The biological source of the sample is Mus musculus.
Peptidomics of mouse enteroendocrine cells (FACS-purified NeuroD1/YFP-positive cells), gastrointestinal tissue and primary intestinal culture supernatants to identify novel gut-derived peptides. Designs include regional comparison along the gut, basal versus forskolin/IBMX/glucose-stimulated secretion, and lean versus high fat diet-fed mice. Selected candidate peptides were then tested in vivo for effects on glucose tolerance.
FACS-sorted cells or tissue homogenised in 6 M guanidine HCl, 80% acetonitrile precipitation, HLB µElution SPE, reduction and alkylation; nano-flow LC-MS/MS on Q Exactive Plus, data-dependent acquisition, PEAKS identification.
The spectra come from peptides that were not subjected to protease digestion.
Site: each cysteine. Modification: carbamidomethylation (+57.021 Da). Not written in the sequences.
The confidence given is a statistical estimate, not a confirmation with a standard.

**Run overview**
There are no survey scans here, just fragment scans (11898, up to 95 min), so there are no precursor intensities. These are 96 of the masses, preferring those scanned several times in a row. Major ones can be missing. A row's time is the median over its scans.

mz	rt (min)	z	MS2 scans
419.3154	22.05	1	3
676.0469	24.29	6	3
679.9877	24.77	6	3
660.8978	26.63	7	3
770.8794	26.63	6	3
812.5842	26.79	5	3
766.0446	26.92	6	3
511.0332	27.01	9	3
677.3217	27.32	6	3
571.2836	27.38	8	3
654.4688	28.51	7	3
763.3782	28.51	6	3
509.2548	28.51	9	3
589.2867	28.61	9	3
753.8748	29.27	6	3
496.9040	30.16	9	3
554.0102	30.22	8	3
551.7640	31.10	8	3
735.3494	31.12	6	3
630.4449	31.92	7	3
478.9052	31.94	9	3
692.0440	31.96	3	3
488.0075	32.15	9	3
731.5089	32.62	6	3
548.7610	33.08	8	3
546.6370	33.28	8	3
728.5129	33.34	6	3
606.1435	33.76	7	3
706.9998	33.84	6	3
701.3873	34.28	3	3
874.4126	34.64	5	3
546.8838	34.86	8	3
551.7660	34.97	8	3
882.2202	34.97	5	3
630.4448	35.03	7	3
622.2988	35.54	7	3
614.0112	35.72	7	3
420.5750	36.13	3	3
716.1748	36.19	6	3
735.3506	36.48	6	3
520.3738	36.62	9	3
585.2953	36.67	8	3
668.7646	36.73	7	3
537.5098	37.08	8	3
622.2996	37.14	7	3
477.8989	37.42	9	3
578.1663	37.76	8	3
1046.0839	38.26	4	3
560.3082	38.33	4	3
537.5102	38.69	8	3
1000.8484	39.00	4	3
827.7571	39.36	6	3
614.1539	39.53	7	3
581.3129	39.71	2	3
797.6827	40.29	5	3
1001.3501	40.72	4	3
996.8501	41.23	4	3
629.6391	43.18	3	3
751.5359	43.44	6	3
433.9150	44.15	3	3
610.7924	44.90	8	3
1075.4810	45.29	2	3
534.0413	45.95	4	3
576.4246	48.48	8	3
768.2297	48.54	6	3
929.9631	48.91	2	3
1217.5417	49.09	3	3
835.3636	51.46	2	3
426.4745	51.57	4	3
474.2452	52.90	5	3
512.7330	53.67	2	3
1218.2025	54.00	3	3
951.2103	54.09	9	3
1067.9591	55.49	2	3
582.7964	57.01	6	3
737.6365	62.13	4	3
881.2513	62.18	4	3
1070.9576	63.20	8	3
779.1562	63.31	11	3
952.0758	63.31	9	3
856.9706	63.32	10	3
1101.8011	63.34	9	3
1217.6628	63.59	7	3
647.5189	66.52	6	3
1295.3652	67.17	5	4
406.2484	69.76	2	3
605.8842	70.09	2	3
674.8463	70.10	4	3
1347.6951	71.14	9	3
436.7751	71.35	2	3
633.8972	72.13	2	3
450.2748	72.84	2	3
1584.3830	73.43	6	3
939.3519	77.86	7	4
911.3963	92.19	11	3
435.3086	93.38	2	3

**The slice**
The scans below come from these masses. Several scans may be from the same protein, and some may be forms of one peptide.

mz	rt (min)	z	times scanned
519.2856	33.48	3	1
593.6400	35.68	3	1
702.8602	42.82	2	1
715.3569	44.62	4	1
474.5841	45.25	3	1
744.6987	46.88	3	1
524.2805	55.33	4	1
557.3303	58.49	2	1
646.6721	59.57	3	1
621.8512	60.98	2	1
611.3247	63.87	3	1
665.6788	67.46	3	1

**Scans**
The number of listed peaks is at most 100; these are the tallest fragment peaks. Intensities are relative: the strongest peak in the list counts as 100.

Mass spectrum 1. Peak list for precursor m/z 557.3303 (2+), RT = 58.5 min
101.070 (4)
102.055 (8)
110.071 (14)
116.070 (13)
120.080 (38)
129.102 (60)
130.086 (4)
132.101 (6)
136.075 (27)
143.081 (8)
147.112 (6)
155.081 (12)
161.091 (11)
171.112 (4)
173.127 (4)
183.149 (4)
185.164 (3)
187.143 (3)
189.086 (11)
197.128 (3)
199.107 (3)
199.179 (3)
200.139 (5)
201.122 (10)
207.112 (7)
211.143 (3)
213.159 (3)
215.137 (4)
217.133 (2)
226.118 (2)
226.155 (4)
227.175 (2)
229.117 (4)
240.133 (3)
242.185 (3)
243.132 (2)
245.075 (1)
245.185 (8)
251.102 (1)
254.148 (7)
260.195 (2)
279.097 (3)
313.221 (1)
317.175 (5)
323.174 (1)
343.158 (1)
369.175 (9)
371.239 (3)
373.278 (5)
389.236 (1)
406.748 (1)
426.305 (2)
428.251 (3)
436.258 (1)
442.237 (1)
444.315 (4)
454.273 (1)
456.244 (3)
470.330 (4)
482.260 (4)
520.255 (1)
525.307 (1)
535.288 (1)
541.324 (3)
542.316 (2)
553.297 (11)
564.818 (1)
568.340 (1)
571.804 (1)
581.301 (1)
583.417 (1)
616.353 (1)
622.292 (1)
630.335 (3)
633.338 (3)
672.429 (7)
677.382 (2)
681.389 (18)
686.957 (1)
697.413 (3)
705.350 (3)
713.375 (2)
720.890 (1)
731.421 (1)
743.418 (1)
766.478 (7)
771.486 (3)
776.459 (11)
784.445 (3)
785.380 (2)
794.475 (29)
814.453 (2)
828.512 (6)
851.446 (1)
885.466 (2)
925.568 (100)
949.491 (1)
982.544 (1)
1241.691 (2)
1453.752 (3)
Explained peaks:
132.10 → y1
161.09 → a2
189.09 → b2
227.18 → y2-H2O
245.19 → y2
254.15 → int PGV
313.22 → int LAK
343.16 → b4
369.18 → int PGVD
373.28 → y3
426.31 → y4-H2O
428.25 → int DLAK
444.32 → y4
454.27 → y9-H2O(2+)
482.26 → int PGVDL
553.30 → int PGVDLA
672.43 → y6
771.49 → y7
828.51 → y8
851.45 → b9-H2O
925.57 → y9
982.54 → b10
Call: STPGVDLAKIL
Posterior probability: 0.98
Competing matches: none
From: Keratin, type I cytoskeletal 19 (Krt19, P19001) (or a close relative)

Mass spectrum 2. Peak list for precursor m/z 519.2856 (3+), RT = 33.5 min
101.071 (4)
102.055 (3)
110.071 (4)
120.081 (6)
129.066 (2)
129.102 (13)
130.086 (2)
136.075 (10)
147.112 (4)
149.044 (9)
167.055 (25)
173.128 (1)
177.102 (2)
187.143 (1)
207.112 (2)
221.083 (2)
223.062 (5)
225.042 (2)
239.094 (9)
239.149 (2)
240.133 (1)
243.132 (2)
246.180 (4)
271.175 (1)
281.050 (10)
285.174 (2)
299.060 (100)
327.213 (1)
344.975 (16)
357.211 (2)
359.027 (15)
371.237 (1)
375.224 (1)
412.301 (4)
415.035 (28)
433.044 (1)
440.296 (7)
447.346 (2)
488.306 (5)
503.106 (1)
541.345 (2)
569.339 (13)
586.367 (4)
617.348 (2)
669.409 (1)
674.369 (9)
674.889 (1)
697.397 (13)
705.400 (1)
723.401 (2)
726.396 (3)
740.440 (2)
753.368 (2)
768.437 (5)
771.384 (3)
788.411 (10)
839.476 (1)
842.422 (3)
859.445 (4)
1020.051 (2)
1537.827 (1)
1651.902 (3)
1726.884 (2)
Explained peaks:
101.07 → imm(Q)
102.06 → imm(E)
120.08 → b2-NH3(2+)
129.10 → y1-H2O
130.09 → y1-NH3
147.11 → y1
239.15 → b2-NH3
246.18 → y2
285.17 → b5(2+)
327.21 → b3
357.21 → y3-H2O
375.22 → y3
412.30 → a4
440.30 → b4
488.31 → y4
541.35 → a5
569.34 → b5
617.35 → y5
674.37 → y6
697.40 → b6
740.44 → a7
768.44 → b7
771.38 → y7-NH3
788.41 → y7
842.42 → y8-NH3
859.45 → y8
Call: VRALEQANGELEVK
Posterior probability: 0.99
Competing matches: none
From: Keratin, type I cytoskeletal 19 (Krt19, P19001) (or a close relative)

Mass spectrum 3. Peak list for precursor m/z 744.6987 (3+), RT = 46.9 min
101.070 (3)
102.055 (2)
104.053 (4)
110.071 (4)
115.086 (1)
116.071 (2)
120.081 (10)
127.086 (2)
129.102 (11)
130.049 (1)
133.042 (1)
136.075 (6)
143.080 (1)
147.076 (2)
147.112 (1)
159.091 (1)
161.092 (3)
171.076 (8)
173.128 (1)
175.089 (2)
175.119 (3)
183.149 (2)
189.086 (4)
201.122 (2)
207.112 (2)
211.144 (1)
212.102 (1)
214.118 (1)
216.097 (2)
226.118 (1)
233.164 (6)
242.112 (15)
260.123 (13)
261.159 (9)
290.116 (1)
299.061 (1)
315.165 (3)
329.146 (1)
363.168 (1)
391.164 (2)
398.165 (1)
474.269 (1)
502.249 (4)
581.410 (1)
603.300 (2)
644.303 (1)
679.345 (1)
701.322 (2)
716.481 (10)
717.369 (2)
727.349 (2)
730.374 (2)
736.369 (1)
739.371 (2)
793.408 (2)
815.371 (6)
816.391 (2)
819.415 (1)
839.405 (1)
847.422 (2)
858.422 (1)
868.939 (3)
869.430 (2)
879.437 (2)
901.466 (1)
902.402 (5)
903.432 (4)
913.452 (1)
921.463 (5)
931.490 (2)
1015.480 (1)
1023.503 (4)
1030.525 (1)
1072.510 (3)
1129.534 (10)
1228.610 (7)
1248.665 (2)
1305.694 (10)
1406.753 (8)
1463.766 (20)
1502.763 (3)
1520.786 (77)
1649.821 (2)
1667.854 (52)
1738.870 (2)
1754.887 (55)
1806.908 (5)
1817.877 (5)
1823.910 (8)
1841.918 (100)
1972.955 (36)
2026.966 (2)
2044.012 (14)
Explained peaks:
104.05 → imm(M)
120.08 → imm(F)
161.09 → a2
171.08 → b2-H2O
175.12 → y1
189.09 → b2
214.12 → int GGV
216.10 → int GGT
242.11 → b3-H2O
260.12 → b3
290.12 → int SAM
315.17 → int IGSG
363.17 → a4
391.16 → b4
679.35 → y7
868.94 → y19-H2O(2+)
869.43 → y19-NH3(2+)
921.46 → y20(2+)
1248.67 → y13
1305.69 → y14
1406.75 → y15
1463.77 → y16
1502.76 → y17-H2O
1520.79 → y17
1667.85 → y18
1754.89 → y19
1823.91 → y20-H2O
1841.92 → y20
1972.96 → y21
2026.97 → y22-NH3
2044.01 → y22
Call: TSAMSSFGGTGGGSVRIGSGGVFR
Posterior probability: 0.99
Competing matches: none
From: Keratin, type I cytoskeletal 19 (Krt19, P19001) (or a close relative)

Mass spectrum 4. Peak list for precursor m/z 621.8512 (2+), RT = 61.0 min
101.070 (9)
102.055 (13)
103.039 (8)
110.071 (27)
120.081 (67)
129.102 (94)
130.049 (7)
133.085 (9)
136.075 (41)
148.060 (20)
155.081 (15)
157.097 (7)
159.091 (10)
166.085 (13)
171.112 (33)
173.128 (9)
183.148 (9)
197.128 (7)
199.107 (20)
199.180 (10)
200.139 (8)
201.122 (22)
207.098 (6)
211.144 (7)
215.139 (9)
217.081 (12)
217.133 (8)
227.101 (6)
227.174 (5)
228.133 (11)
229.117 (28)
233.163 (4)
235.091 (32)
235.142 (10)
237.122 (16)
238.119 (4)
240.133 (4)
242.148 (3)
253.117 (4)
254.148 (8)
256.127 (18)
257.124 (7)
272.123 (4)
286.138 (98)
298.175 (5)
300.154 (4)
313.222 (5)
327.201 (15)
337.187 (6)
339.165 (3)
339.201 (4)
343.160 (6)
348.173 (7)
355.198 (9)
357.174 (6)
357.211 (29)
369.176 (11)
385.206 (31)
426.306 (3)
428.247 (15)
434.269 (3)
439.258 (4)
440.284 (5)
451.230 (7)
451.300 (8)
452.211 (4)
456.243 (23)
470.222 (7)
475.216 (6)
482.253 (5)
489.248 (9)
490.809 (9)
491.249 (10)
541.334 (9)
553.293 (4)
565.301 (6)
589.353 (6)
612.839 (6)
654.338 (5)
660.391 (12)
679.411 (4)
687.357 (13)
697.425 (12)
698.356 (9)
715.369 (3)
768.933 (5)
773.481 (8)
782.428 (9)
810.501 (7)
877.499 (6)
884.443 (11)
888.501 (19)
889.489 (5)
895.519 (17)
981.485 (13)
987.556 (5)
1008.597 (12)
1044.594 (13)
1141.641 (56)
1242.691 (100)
Explained peaks:
102.06 → imm(E)
130.05 → y1-H2O
148.06 → y1
171.11 → a2
199.11 → b2
217.08 → y2-H2O
228.13 → a3
235.09 → y2
238.12 → b3-H2O
254.15 → int PGV
256.13 → b3
272.12 → int GVD
300.15 → int DLA
313.22 → int LAK
327.20 → a4
337.19 → b4-H2O
348.17 → y3
355.20 → b4
369.18 → int PGVD
385.21 → int GVDL
426.31 → int LAKI
428.25 → int DLAK
439.26 → b9-H2O(2+)
452.21 → b5-H2O
470.22 → b5
553.29 → int PGVDLA
565.30 → b6-H2O
589.35 → y5
612.84 → precursor-H2O(2+)
654.34 → b7
660.39 → y6
773.48 → y7
782.43 → b8
877.50 → b9-H2O
888.50 → y8
895.52 → b9
987.56 → y9
1008.60 → b10
1044.59 → y10
1141.64 → y11
1242.69 → precursor
Call: TPGVDLAKILSE
Posterior probability: 0.99
Competing matches: none
From: Keratin, type I cytoskeletal 19 (Krt19, P19001) (or a close relative)

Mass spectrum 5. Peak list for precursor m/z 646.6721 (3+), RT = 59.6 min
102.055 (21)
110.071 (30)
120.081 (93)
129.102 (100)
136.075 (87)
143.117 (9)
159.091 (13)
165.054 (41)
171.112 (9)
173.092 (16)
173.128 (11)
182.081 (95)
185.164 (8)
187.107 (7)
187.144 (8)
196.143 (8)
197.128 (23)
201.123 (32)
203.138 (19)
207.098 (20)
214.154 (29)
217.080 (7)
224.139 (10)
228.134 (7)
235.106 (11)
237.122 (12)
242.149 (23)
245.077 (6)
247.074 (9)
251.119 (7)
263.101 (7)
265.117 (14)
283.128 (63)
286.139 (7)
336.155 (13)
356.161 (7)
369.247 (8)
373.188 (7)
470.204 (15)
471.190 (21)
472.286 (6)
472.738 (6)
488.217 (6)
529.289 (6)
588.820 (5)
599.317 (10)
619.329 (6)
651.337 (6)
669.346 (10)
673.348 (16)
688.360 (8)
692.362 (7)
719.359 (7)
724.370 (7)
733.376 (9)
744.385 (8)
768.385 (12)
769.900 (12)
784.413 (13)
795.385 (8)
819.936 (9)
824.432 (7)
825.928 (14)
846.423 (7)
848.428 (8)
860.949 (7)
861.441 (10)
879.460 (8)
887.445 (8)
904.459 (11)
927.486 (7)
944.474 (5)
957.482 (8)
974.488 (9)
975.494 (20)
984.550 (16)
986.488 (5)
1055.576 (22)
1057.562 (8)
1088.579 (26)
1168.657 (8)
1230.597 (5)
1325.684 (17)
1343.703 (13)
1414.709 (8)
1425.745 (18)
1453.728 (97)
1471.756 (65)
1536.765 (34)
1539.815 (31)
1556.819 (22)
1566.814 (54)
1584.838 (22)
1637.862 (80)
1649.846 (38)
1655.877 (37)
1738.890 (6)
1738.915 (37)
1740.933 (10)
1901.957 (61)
Explained peaks:
102.06 → imm(E)
136.08 → imm(Y)
173.09 → int AT
182.08 → y1
214.15 → a2
224.14 → b2-H2O
242.15 → b2
247.07 → int MD
265.12 → y2-H2O
283.13 → y2
336.16 → y3-H2O
356.16 → b3-NH3
373.19 → b3
470.20 → b4-H2O
471.19 → b4-NH3
488.22 → b4
599.32 → b10-NH3(2+)
669.35 → y11(2+)
784.41 → b13-NH3(2+)
819.94 → b14-NH3(2+)
1325.68 → b11-NH3
1453.73 → b12-H2O
1471.76 → b12
1566.81 → b13-H2O
1584.84 → b13
1637.86 → b14-H2O
1655.88 → b14
1738.92 → b15-H2O
Call: QLMDIKSRLEQEIATY
Posterior probability: 0.99
Competing matches: none
From: Keratin, type I cytoskeletal 19 (Krt19, P19001) (or a close relative)

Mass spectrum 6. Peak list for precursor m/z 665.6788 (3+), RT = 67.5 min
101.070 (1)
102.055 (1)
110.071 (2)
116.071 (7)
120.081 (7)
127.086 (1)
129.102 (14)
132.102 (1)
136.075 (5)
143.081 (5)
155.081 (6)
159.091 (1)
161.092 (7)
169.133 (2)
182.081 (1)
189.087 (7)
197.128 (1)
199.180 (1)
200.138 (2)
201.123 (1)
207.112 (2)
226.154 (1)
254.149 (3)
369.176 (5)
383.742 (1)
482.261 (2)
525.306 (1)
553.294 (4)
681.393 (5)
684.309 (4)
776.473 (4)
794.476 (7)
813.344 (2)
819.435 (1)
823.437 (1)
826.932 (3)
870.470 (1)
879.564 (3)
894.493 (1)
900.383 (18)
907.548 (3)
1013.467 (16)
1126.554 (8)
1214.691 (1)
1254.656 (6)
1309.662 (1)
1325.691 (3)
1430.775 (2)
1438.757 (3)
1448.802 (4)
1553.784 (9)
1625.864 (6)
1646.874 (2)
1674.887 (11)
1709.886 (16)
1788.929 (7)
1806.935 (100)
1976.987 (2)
Compared with scan 1, the neutral mass is about 881.37 Da heavier. The peaks in common include scan 1's b2. Shifted by that mass: scan 1's y1 to 1013.47 (y8 here), y2 to 1126.55 (y9 here), y3 to 1254.66 (y10 here), y4 to 1325.69 (y11 here), y6 to 1553.78 (y13 here).
Explained peaks:
101.07 → imm(Q)
102.06 → imm(E)
127.09 → int PG-CO
136.08 → imm(Y)
155.08 → int PG
161.09 → a2
182.08 → y1
189.09 → b2
200.14 → int AK
201.12 → int LS
254.15 → int PGV
369.18 → int PGVD
482.26 → int PGVDL
553.29 → int PGVDLA
684.31 → y5
813.34 → y6
826.93 → y14(2+)
900.38 → y7
1013.47 → y8
1126.55 → y9
1254.66 → y10
1325.69 → y11
1438.76 → y12
1553.78 → y13
1709.89 → y15
1788.93 → y16-H2O
1806.94 → y16
Call: STPGVDLAKILSEMRSQY
Posterior probability: 0.99
Competing matches: none
From: Keratin, type I cytoskeletal 19 (Krt19, P19001) (or a close relative)

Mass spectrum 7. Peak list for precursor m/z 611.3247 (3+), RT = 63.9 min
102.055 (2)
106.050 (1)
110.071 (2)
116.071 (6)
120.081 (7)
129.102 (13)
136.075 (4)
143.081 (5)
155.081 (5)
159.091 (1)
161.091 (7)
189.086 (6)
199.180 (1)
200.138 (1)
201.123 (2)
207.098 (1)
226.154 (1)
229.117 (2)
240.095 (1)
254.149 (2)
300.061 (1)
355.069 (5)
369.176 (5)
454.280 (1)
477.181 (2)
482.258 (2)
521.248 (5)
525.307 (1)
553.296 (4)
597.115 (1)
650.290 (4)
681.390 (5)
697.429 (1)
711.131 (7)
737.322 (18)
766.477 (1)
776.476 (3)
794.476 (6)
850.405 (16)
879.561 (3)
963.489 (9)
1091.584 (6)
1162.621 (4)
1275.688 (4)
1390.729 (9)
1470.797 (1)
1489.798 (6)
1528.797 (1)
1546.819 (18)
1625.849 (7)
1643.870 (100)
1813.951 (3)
Compared with scan 6, this peptide measures about 163.06 Da lighter. Recurring here: that scan's b2. Shifted by that mass: scan 6's y5 to 521.25 (y4 here), y6 to 650.29 (y5 here), y7 to 737.32 (y6 here), y8 to 850.41 (y7 here), y9 to 963.49 (y8 here).
Explained peaks:
102.06 → imm(E)
155.08 → int PG
161.09 → a2
189.09 → b2
200.14 → int AK
201.12 → int LS
229.12 → int DL
254.15 → int PGV
369.18 → int PGVD
482.26 → int PGVDL
521.25 → y4
553.30 → int PGVDLA
650.29 → y5
737.32 → y6
850.41 → y7
963.49 → y8
1091.58 → y9
1162.62 → y10
1390.73 → y12
1489.80 → y13
1528.80 → y14-H2O
1546.82 → y14
1625.85 → y15-H2O
1643.87 → y15
Call: STPGVDLAKILSEMRSQ
Posterior probability: 0.99
Competing matches: none
From: Keratin, type I cytoskeletal 19 (Krt19, P19001) (or a close relative)

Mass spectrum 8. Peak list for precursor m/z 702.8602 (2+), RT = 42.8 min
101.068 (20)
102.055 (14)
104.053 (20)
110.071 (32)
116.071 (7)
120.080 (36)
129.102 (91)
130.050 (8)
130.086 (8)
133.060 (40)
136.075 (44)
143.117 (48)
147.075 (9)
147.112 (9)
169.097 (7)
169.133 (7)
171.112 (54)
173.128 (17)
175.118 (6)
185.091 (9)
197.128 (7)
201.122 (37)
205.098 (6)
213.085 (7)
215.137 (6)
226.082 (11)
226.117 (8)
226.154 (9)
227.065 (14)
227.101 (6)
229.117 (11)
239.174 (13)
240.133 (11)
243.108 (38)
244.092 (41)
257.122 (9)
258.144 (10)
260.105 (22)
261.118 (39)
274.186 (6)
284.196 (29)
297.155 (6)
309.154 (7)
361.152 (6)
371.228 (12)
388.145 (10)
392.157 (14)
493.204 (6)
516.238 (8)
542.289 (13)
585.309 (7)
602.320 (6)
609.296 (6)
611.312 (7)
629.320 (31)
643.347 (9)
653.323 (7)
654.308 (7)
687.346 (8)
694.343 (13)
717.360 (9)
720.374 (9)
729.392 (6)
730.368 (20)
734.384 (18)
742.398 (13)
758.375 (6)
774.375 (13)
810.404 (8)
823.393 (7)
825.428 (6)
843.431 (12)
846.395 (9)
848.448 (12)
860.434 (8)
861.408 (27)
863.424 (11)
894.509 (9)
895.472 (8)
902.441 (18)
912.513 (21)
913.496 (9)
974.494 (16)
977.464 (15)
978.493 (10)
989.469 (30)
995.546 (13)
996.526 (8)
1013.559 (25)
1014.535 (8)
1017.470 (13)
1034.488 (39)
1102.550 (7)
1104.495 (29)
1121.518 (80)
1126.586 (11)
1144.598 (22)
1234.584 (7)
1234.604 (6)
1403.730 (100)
Explained peaks:
102.06 → imm(E)
104.05 → imm(M)
133.06 → y1
143.12 → a2
171.11 → b2
173.13 → int LS-CO
197.13 → int IT-H2O
201.12 → int LS
215.14 → int IT
240.13 → int EK-H2O
243.11 → y2-H2O
244.09 → y2-NH3
258.14 → int EK
260.11 → int MQ
261.12 → y2
284.20 → b3
361.15 → int TMQ
371.23 → b4
388.15 → int SGNE
392.16 → y3
493.20 → y4
542.29 → b6
609.30 → y11-NH3(2+)
653.32 → b7-H2O
654.31 → b7-NH3
694.34 → precursor-NH3(2+)
717.36 → y6-NH3
734.38 → y6
846.40 → y7-NH3
863.42 → y7
894.51 → b9-H2O
912.51 → b9
977.46 → y8
995.55 → b10-H2O
996.53 → b10-NH3
1013.56 → b10
1017.47 → y9-NH3
1034.49 → y9
1104.50 → y10-NH3
1121.52 → y10
1126.59 → b11-H2O
1144.60 → b11
1234.60 → y11
Call: GLLSGNEKITMQN
Posterior probability: 0.99
Competing matches: none
From: Keratin, type I cytoskeletal 19 (Krt19, P19001) (or a close relative)

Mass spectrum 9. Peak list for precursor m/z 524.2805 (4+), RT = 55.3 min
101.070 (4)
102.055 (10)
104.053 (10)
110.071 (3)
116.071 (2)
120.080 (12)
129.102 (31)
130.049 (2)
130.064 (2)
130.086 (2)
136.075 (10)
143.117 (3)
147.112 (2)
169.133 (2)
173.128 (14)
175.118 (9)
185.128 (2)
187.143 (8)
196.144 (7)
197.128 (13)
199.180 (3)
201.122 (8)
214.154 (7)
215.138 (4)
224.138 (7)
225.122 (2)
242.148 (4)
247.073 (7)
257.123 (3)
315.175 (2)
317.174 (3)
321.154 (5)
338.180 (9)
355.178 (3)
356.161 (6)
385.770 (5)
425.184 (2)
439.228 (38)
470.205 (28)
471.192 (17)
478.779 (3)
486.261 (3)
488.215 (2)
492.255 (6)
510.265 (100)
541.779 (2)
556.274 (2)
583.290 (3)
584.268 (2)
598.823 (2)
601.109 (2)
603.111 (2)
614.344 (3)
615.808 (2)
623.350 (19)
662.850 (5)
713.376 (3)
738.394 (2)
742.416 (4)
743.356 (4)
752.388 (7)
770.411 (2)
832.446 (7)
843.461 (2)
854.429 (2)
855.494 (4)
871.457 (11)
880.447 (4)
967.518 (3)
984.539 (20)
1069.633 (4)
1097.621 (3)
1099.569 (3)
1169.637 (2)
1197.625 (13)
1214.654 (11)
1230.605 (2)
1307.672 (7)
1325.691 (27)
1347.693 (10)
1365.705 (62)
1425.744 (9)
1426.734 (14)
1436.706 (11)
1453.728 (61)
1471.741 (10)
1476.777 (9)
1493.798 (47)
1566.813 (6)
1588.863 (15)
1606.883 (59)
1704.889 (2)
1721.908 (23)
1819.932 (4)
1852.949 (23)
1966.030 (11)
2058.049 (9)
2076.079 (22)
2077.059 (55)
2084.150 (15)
Compared with scan 5, the neutral mass is about 156.10 Da heavier. The peaks in common include that scan's b2, b4 and b12. Shifted by that mass: scan 5's y1 to 338.18 (y2 here), y2 to 439.23 (y3 here).
Explained peaks:
101.07 → a1
102.06 → imm(E)
104.05 → imm(M)
136.08 → imm(Y)
175.12 → y1
185.13 → int IA
214.15 → a2
224.14 → b2-H2O
225.12 → b2-NH3
242.15 → b2
247.07 → int MD
321.15 → y2-NH3
338.18 → y2
355.18 → b3-H2O
356.16 → b3-NH3
439.23 → y3
470.21 → b4-H2O
471.19 → b4-NH3
486.26 → int SRLE
488.22 → b4
492.26 → y4-H2O
510.27 → y4
583.29 → b5-H2O
584.27 → b5-NH3
598.82 → b10-H2O(2+)
623.35 → y5
662.85 → b11-H2O(2+)
738.39 → y12-H2O(2+)
752.39 → y6
880.45 → y7
1197.63 → b10-NH3
1214.65 → b10
1325.69 → b11-NH3
1347.69 → y11-H2O
1365.71 → y11
1453.73 → b12-H2O
1471.74 → b12
1476.78 → y12-NH3
1493.80 → y12
1566.81 → b13-H2O
1588.86 → y13-H2O
1606.88 → y13
1704.89 → y14-NH3
1721.91 → y14
1852.95 → y15
1966.03 → y16
Call: QLMDIKSRLEQEIATYR
Posterior probability: 0.99
Competing matches: none
From: Keratin, type I cytoskeletal 19 (Krt19, P19001) (or a close relative)

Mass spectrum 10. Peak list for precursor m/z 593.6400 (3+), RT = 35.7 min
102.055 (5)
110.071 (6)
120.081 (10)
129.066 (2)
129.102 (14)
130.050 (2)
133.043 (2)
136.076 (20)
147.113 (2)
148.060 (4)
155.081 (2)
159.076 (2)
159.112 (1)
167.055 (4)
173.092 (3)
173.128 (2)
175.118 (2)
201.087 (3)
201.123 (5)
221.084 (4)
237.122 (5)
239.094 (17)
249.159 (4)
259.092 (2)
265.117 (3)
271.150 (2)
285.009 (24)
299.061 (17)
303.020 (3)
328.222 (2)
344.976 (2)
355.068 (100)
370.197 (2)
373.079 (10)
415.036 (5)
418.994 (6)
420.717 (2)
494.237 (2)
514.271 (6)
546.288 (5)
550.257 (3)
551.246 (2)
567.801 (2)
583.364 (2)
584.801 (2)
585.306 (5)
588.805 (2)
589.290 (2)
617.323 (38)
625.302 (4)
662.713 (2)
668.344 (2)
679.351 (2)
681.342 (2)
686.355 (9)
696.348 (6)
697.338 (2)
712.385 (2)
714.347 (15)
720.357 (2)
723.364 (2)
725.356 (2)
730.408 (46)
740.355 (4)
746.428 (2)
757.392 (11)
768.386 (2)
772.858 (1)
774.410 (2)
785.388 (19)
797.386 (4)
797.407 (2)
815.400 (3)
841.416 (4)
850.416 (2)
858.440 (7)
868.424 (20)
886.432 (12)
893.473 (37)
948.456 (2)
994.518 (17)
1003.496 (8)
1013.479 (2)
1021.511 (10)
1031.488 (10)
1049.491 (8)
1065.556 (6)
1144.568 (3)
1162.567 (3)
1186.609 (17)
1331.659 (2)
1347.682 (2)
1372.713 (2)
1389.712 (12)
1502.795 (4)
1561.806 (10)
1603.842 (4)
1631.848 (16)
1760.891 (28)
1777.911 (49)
Explained peaks:
102.06 → imm(E)
130.05 → y1-H2O
136.08 → imm(Y)
148.06 → y1
155.08 → int AT-H2O
173.09 → int AT
201.09 → int AE
237.12 → int TY-CO
259.09 → y2-H2O
265.12 → int TY
271.15 → b2
514.27 → b4
546.29 → y4
585.31 → b5
588.81 → y10-H2O(2+)
589.29 → y10-NH3(2+)
617.32 → y5
686.36 → b12-H2O(2+)
696.35 → b6-H2O
714.35 → b6
730.41 → y6
757.39 → a7
785.39 → b7
858.44 → a8
868.42 → b8-H2O
886.43 → b8
893.47 → y7
994.52 → y8
1031.49 → b9-H2O
1049.49 → b9
1065.56 → y9
1144.57 → b10-H2O
1162.57 → b10
1372.71 → b12-NH3
1389.71 → b12
1502.80 → b13
1603.84 → a14
1631.85 → b14
Call: NRKDAEATYLARIEE
Posterior probability: 0.99
Competing matches: none
From: Keratin, type I cytoskeletal 19 (Krt19, P19001) (or a close relative)

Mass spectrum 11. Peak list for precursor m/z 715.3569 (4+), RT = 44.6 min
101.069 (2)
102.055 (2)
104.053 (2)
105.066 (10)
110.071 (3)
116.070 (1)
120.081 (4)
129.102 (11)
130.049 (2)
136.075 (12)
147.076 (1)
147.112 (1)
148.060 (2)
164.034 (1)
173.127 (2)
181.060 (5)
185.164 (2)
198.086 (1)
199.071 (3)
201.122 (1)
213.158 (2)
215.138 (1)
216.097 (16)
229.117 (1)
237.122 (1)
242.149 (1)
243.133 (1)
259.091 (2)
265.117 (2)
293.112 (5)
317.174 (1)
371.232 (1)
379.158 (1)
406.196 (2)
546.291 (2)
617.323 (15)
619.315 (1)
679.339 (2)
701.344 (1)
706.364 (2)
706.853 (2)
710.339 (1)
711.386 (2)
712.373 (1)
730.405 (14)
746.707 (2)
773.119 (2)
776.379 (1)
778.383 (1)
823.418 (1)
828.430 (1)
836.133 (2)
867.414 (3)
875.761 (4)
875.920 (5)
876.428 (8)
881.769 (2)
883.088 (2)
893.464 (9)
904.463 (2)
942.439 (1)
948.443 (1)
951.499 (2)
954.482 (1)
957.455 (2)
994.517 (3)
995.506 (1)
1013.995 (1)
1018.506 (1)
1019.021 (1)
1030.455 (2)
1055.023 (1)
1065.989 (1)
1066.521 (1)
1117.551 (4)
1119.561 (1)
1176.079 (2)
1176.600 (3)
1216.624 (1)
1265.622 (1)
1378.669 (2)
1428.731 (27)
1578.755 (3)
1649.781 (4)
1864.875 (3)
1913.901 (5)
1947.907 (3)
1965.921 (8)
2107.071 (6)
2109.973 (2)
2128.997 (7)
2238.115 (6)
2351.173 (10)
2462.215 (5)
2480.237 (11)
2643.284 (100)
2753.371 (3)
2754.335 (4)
Against scan 10, the neutral mass is about 1079.50 Da heavier. Shared peaks include that scan's y1, y4, y5, y6, y7 and y8. Moved by the same mass: scan 10's b7 to 1864.88 (b16 here), b8 to 1965.92 (b17 here), b9 to 2129.00 (b18 here).
Explained peaks:
101.07 → imm(Q)
102.06 → imm(E)
104.05 → imm(M)
130.05 → y1-H2O
136.08 → imm(Y)
148.06 → y1
198.09 → b2-H2O
199.07 → b2-NH3
215.14 → int EI-CO
216.10 → b2
237.12 → int TY-CO
243.13 → int EI
259.09 → y2-H2O
265.12 → int TY
293.11 → int YE
379.16 → b3
406.20 → int YEI
546.29 → y4
617.32 → y5
679.34 → y17(3+)
710.34 → b18(3+)
730.41 → y6
746.71 → y19(3+)
876.43 → y7-NH3
881.77 → y22(3+)
893.46 → y7
904.46 → b23(3+)
994.52 → y8
1018.51 → y17(2+)
1119.56 → y19(2+)
1176.08 → y20(2+)
1176.60 → y10-H2O
1265.62 → y11
1864.88 → b16
1947.91 → b17-H2O
1965.92 → b17
2107.07 → y18
2129.00 → b18
2238.12 → y19
2351.17 → y20
2462.22 → y21-H2O
2480.24 → y21
2643.28 → y22
2753.37 → y23-H2O
2754.34 → y23-NH3
Call: SQYEIMAEKNRKDAEATYLARIEE
Posterior probability: 0.99
Competing matches: none
From: Keratin, type I cytoskeletal 19 (Krt19, P19001) (or a close relative)

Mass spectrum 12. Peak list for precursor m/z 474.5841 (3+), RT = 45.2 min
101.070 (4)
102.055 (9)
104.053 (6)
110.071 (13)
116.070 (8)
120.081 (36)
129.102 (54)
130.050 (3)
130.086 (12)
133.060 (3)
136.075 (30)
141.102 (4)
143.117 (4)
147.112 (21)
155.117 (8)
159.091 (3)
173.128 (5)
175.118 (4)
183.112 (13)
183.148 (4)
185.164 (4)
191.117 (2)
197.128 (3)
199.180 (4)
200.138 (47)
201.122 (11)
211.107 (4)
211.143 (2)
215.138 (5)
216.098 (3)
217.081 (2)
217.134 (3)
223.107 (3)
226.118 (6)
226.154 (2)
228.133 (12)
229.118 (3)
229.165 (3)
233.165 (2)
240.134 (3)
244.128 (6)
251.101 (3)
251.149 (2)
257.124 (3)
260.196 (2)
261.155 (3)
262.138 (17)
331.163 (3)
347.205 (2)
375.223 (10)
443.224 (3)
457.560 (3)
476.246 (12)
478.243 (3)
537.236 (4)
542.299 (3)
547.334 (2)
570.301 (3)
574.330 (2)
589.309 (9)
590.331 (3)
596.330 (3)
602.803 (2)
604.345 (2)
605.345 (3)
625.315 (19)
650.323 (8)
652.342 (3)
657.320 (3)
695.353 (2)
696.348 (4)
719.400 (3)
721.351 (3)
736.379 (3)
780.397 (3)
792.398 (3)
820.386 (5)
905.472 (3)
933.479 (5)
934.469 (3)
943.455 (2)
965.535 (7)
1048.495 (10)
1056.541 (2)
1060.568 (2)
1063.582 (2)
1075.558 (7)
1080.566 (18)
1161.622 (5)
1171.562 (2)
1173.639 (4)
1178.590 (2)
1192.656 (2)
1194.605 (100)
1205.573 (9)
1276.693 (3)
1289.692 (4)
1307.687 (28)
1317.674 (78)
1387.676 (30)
Explained peaks:
129.10 → y1-H2O
130.09 → y1-NH3
136.08 → imm(Y)
147.11 → y1
200.14 → a2
211.11 → b2-NH3
228.13 → b2
244.13 → y2-H2O
262.14 → y2
375.22 → y3
625.32 → y5
696.35 → y6
780.40 → b7-NH3
965.54 → y8
1080.57 → y9
1194.61 → y10
1289.69 → y11-H2O
1307.69 → y11
Call: NLNDRLASYLDK
Posterior probability: 0.99
Competing matches: none
From: Keratin, type I cytoskeletal 19 (Krt19, P19001) (or a close relative)

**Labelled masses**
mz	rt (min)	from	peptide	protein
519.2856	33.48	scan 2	VRALEQANGELEVK	Krt19 (or a close relative)
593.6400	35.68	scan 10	NRKDAEATYLARIEE	Krt19 (or a close relative)
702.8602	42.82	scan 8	GLLSGNEKITMQN	Krt19 (or a close relative)
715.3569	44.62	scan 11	SQYEIMAEKNRKDAEATYLARIEE	Krt19 (or a close relative)
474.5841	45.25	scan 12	NLNDRLASYLDK	Krt19 (or a close relative)
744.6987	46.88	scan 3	TSAMSSFGGTGGGSVRIGSGGVFR	Krt19 (or a close relative)
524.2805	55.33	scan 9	QLMDIKSRLEQEIATYR	Krt19 (or a close relative)
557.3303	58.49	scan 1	STPGVDLAKIL	Krt19 (or a close relative)
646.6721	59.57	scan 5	QLMDIKSRLEQEIATY	Krt19 (or a close relative)
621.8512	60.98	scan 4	TPGVDLAKILSE	Krt19 (or a close relative)
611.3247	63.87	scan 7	STPGVDLAKILSEMRSQ	Krt19 (or a close relative)
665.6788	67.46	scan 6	STPGVDLAKILSEMRSQY	Krt19 (or a close relative)

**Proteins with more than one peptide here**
- Scans 1, 2, 3, 4, 5, 6, 7, 8, 9, 10, 11 and 12: 12 peptides of Keratin, type I cytoskeletal 19 (Krt19, P19001). These scans cover residues 9-32, 77-114, 242-280 and 368-384 of its 403 residues. 2 of the peptides could also come from a close relative.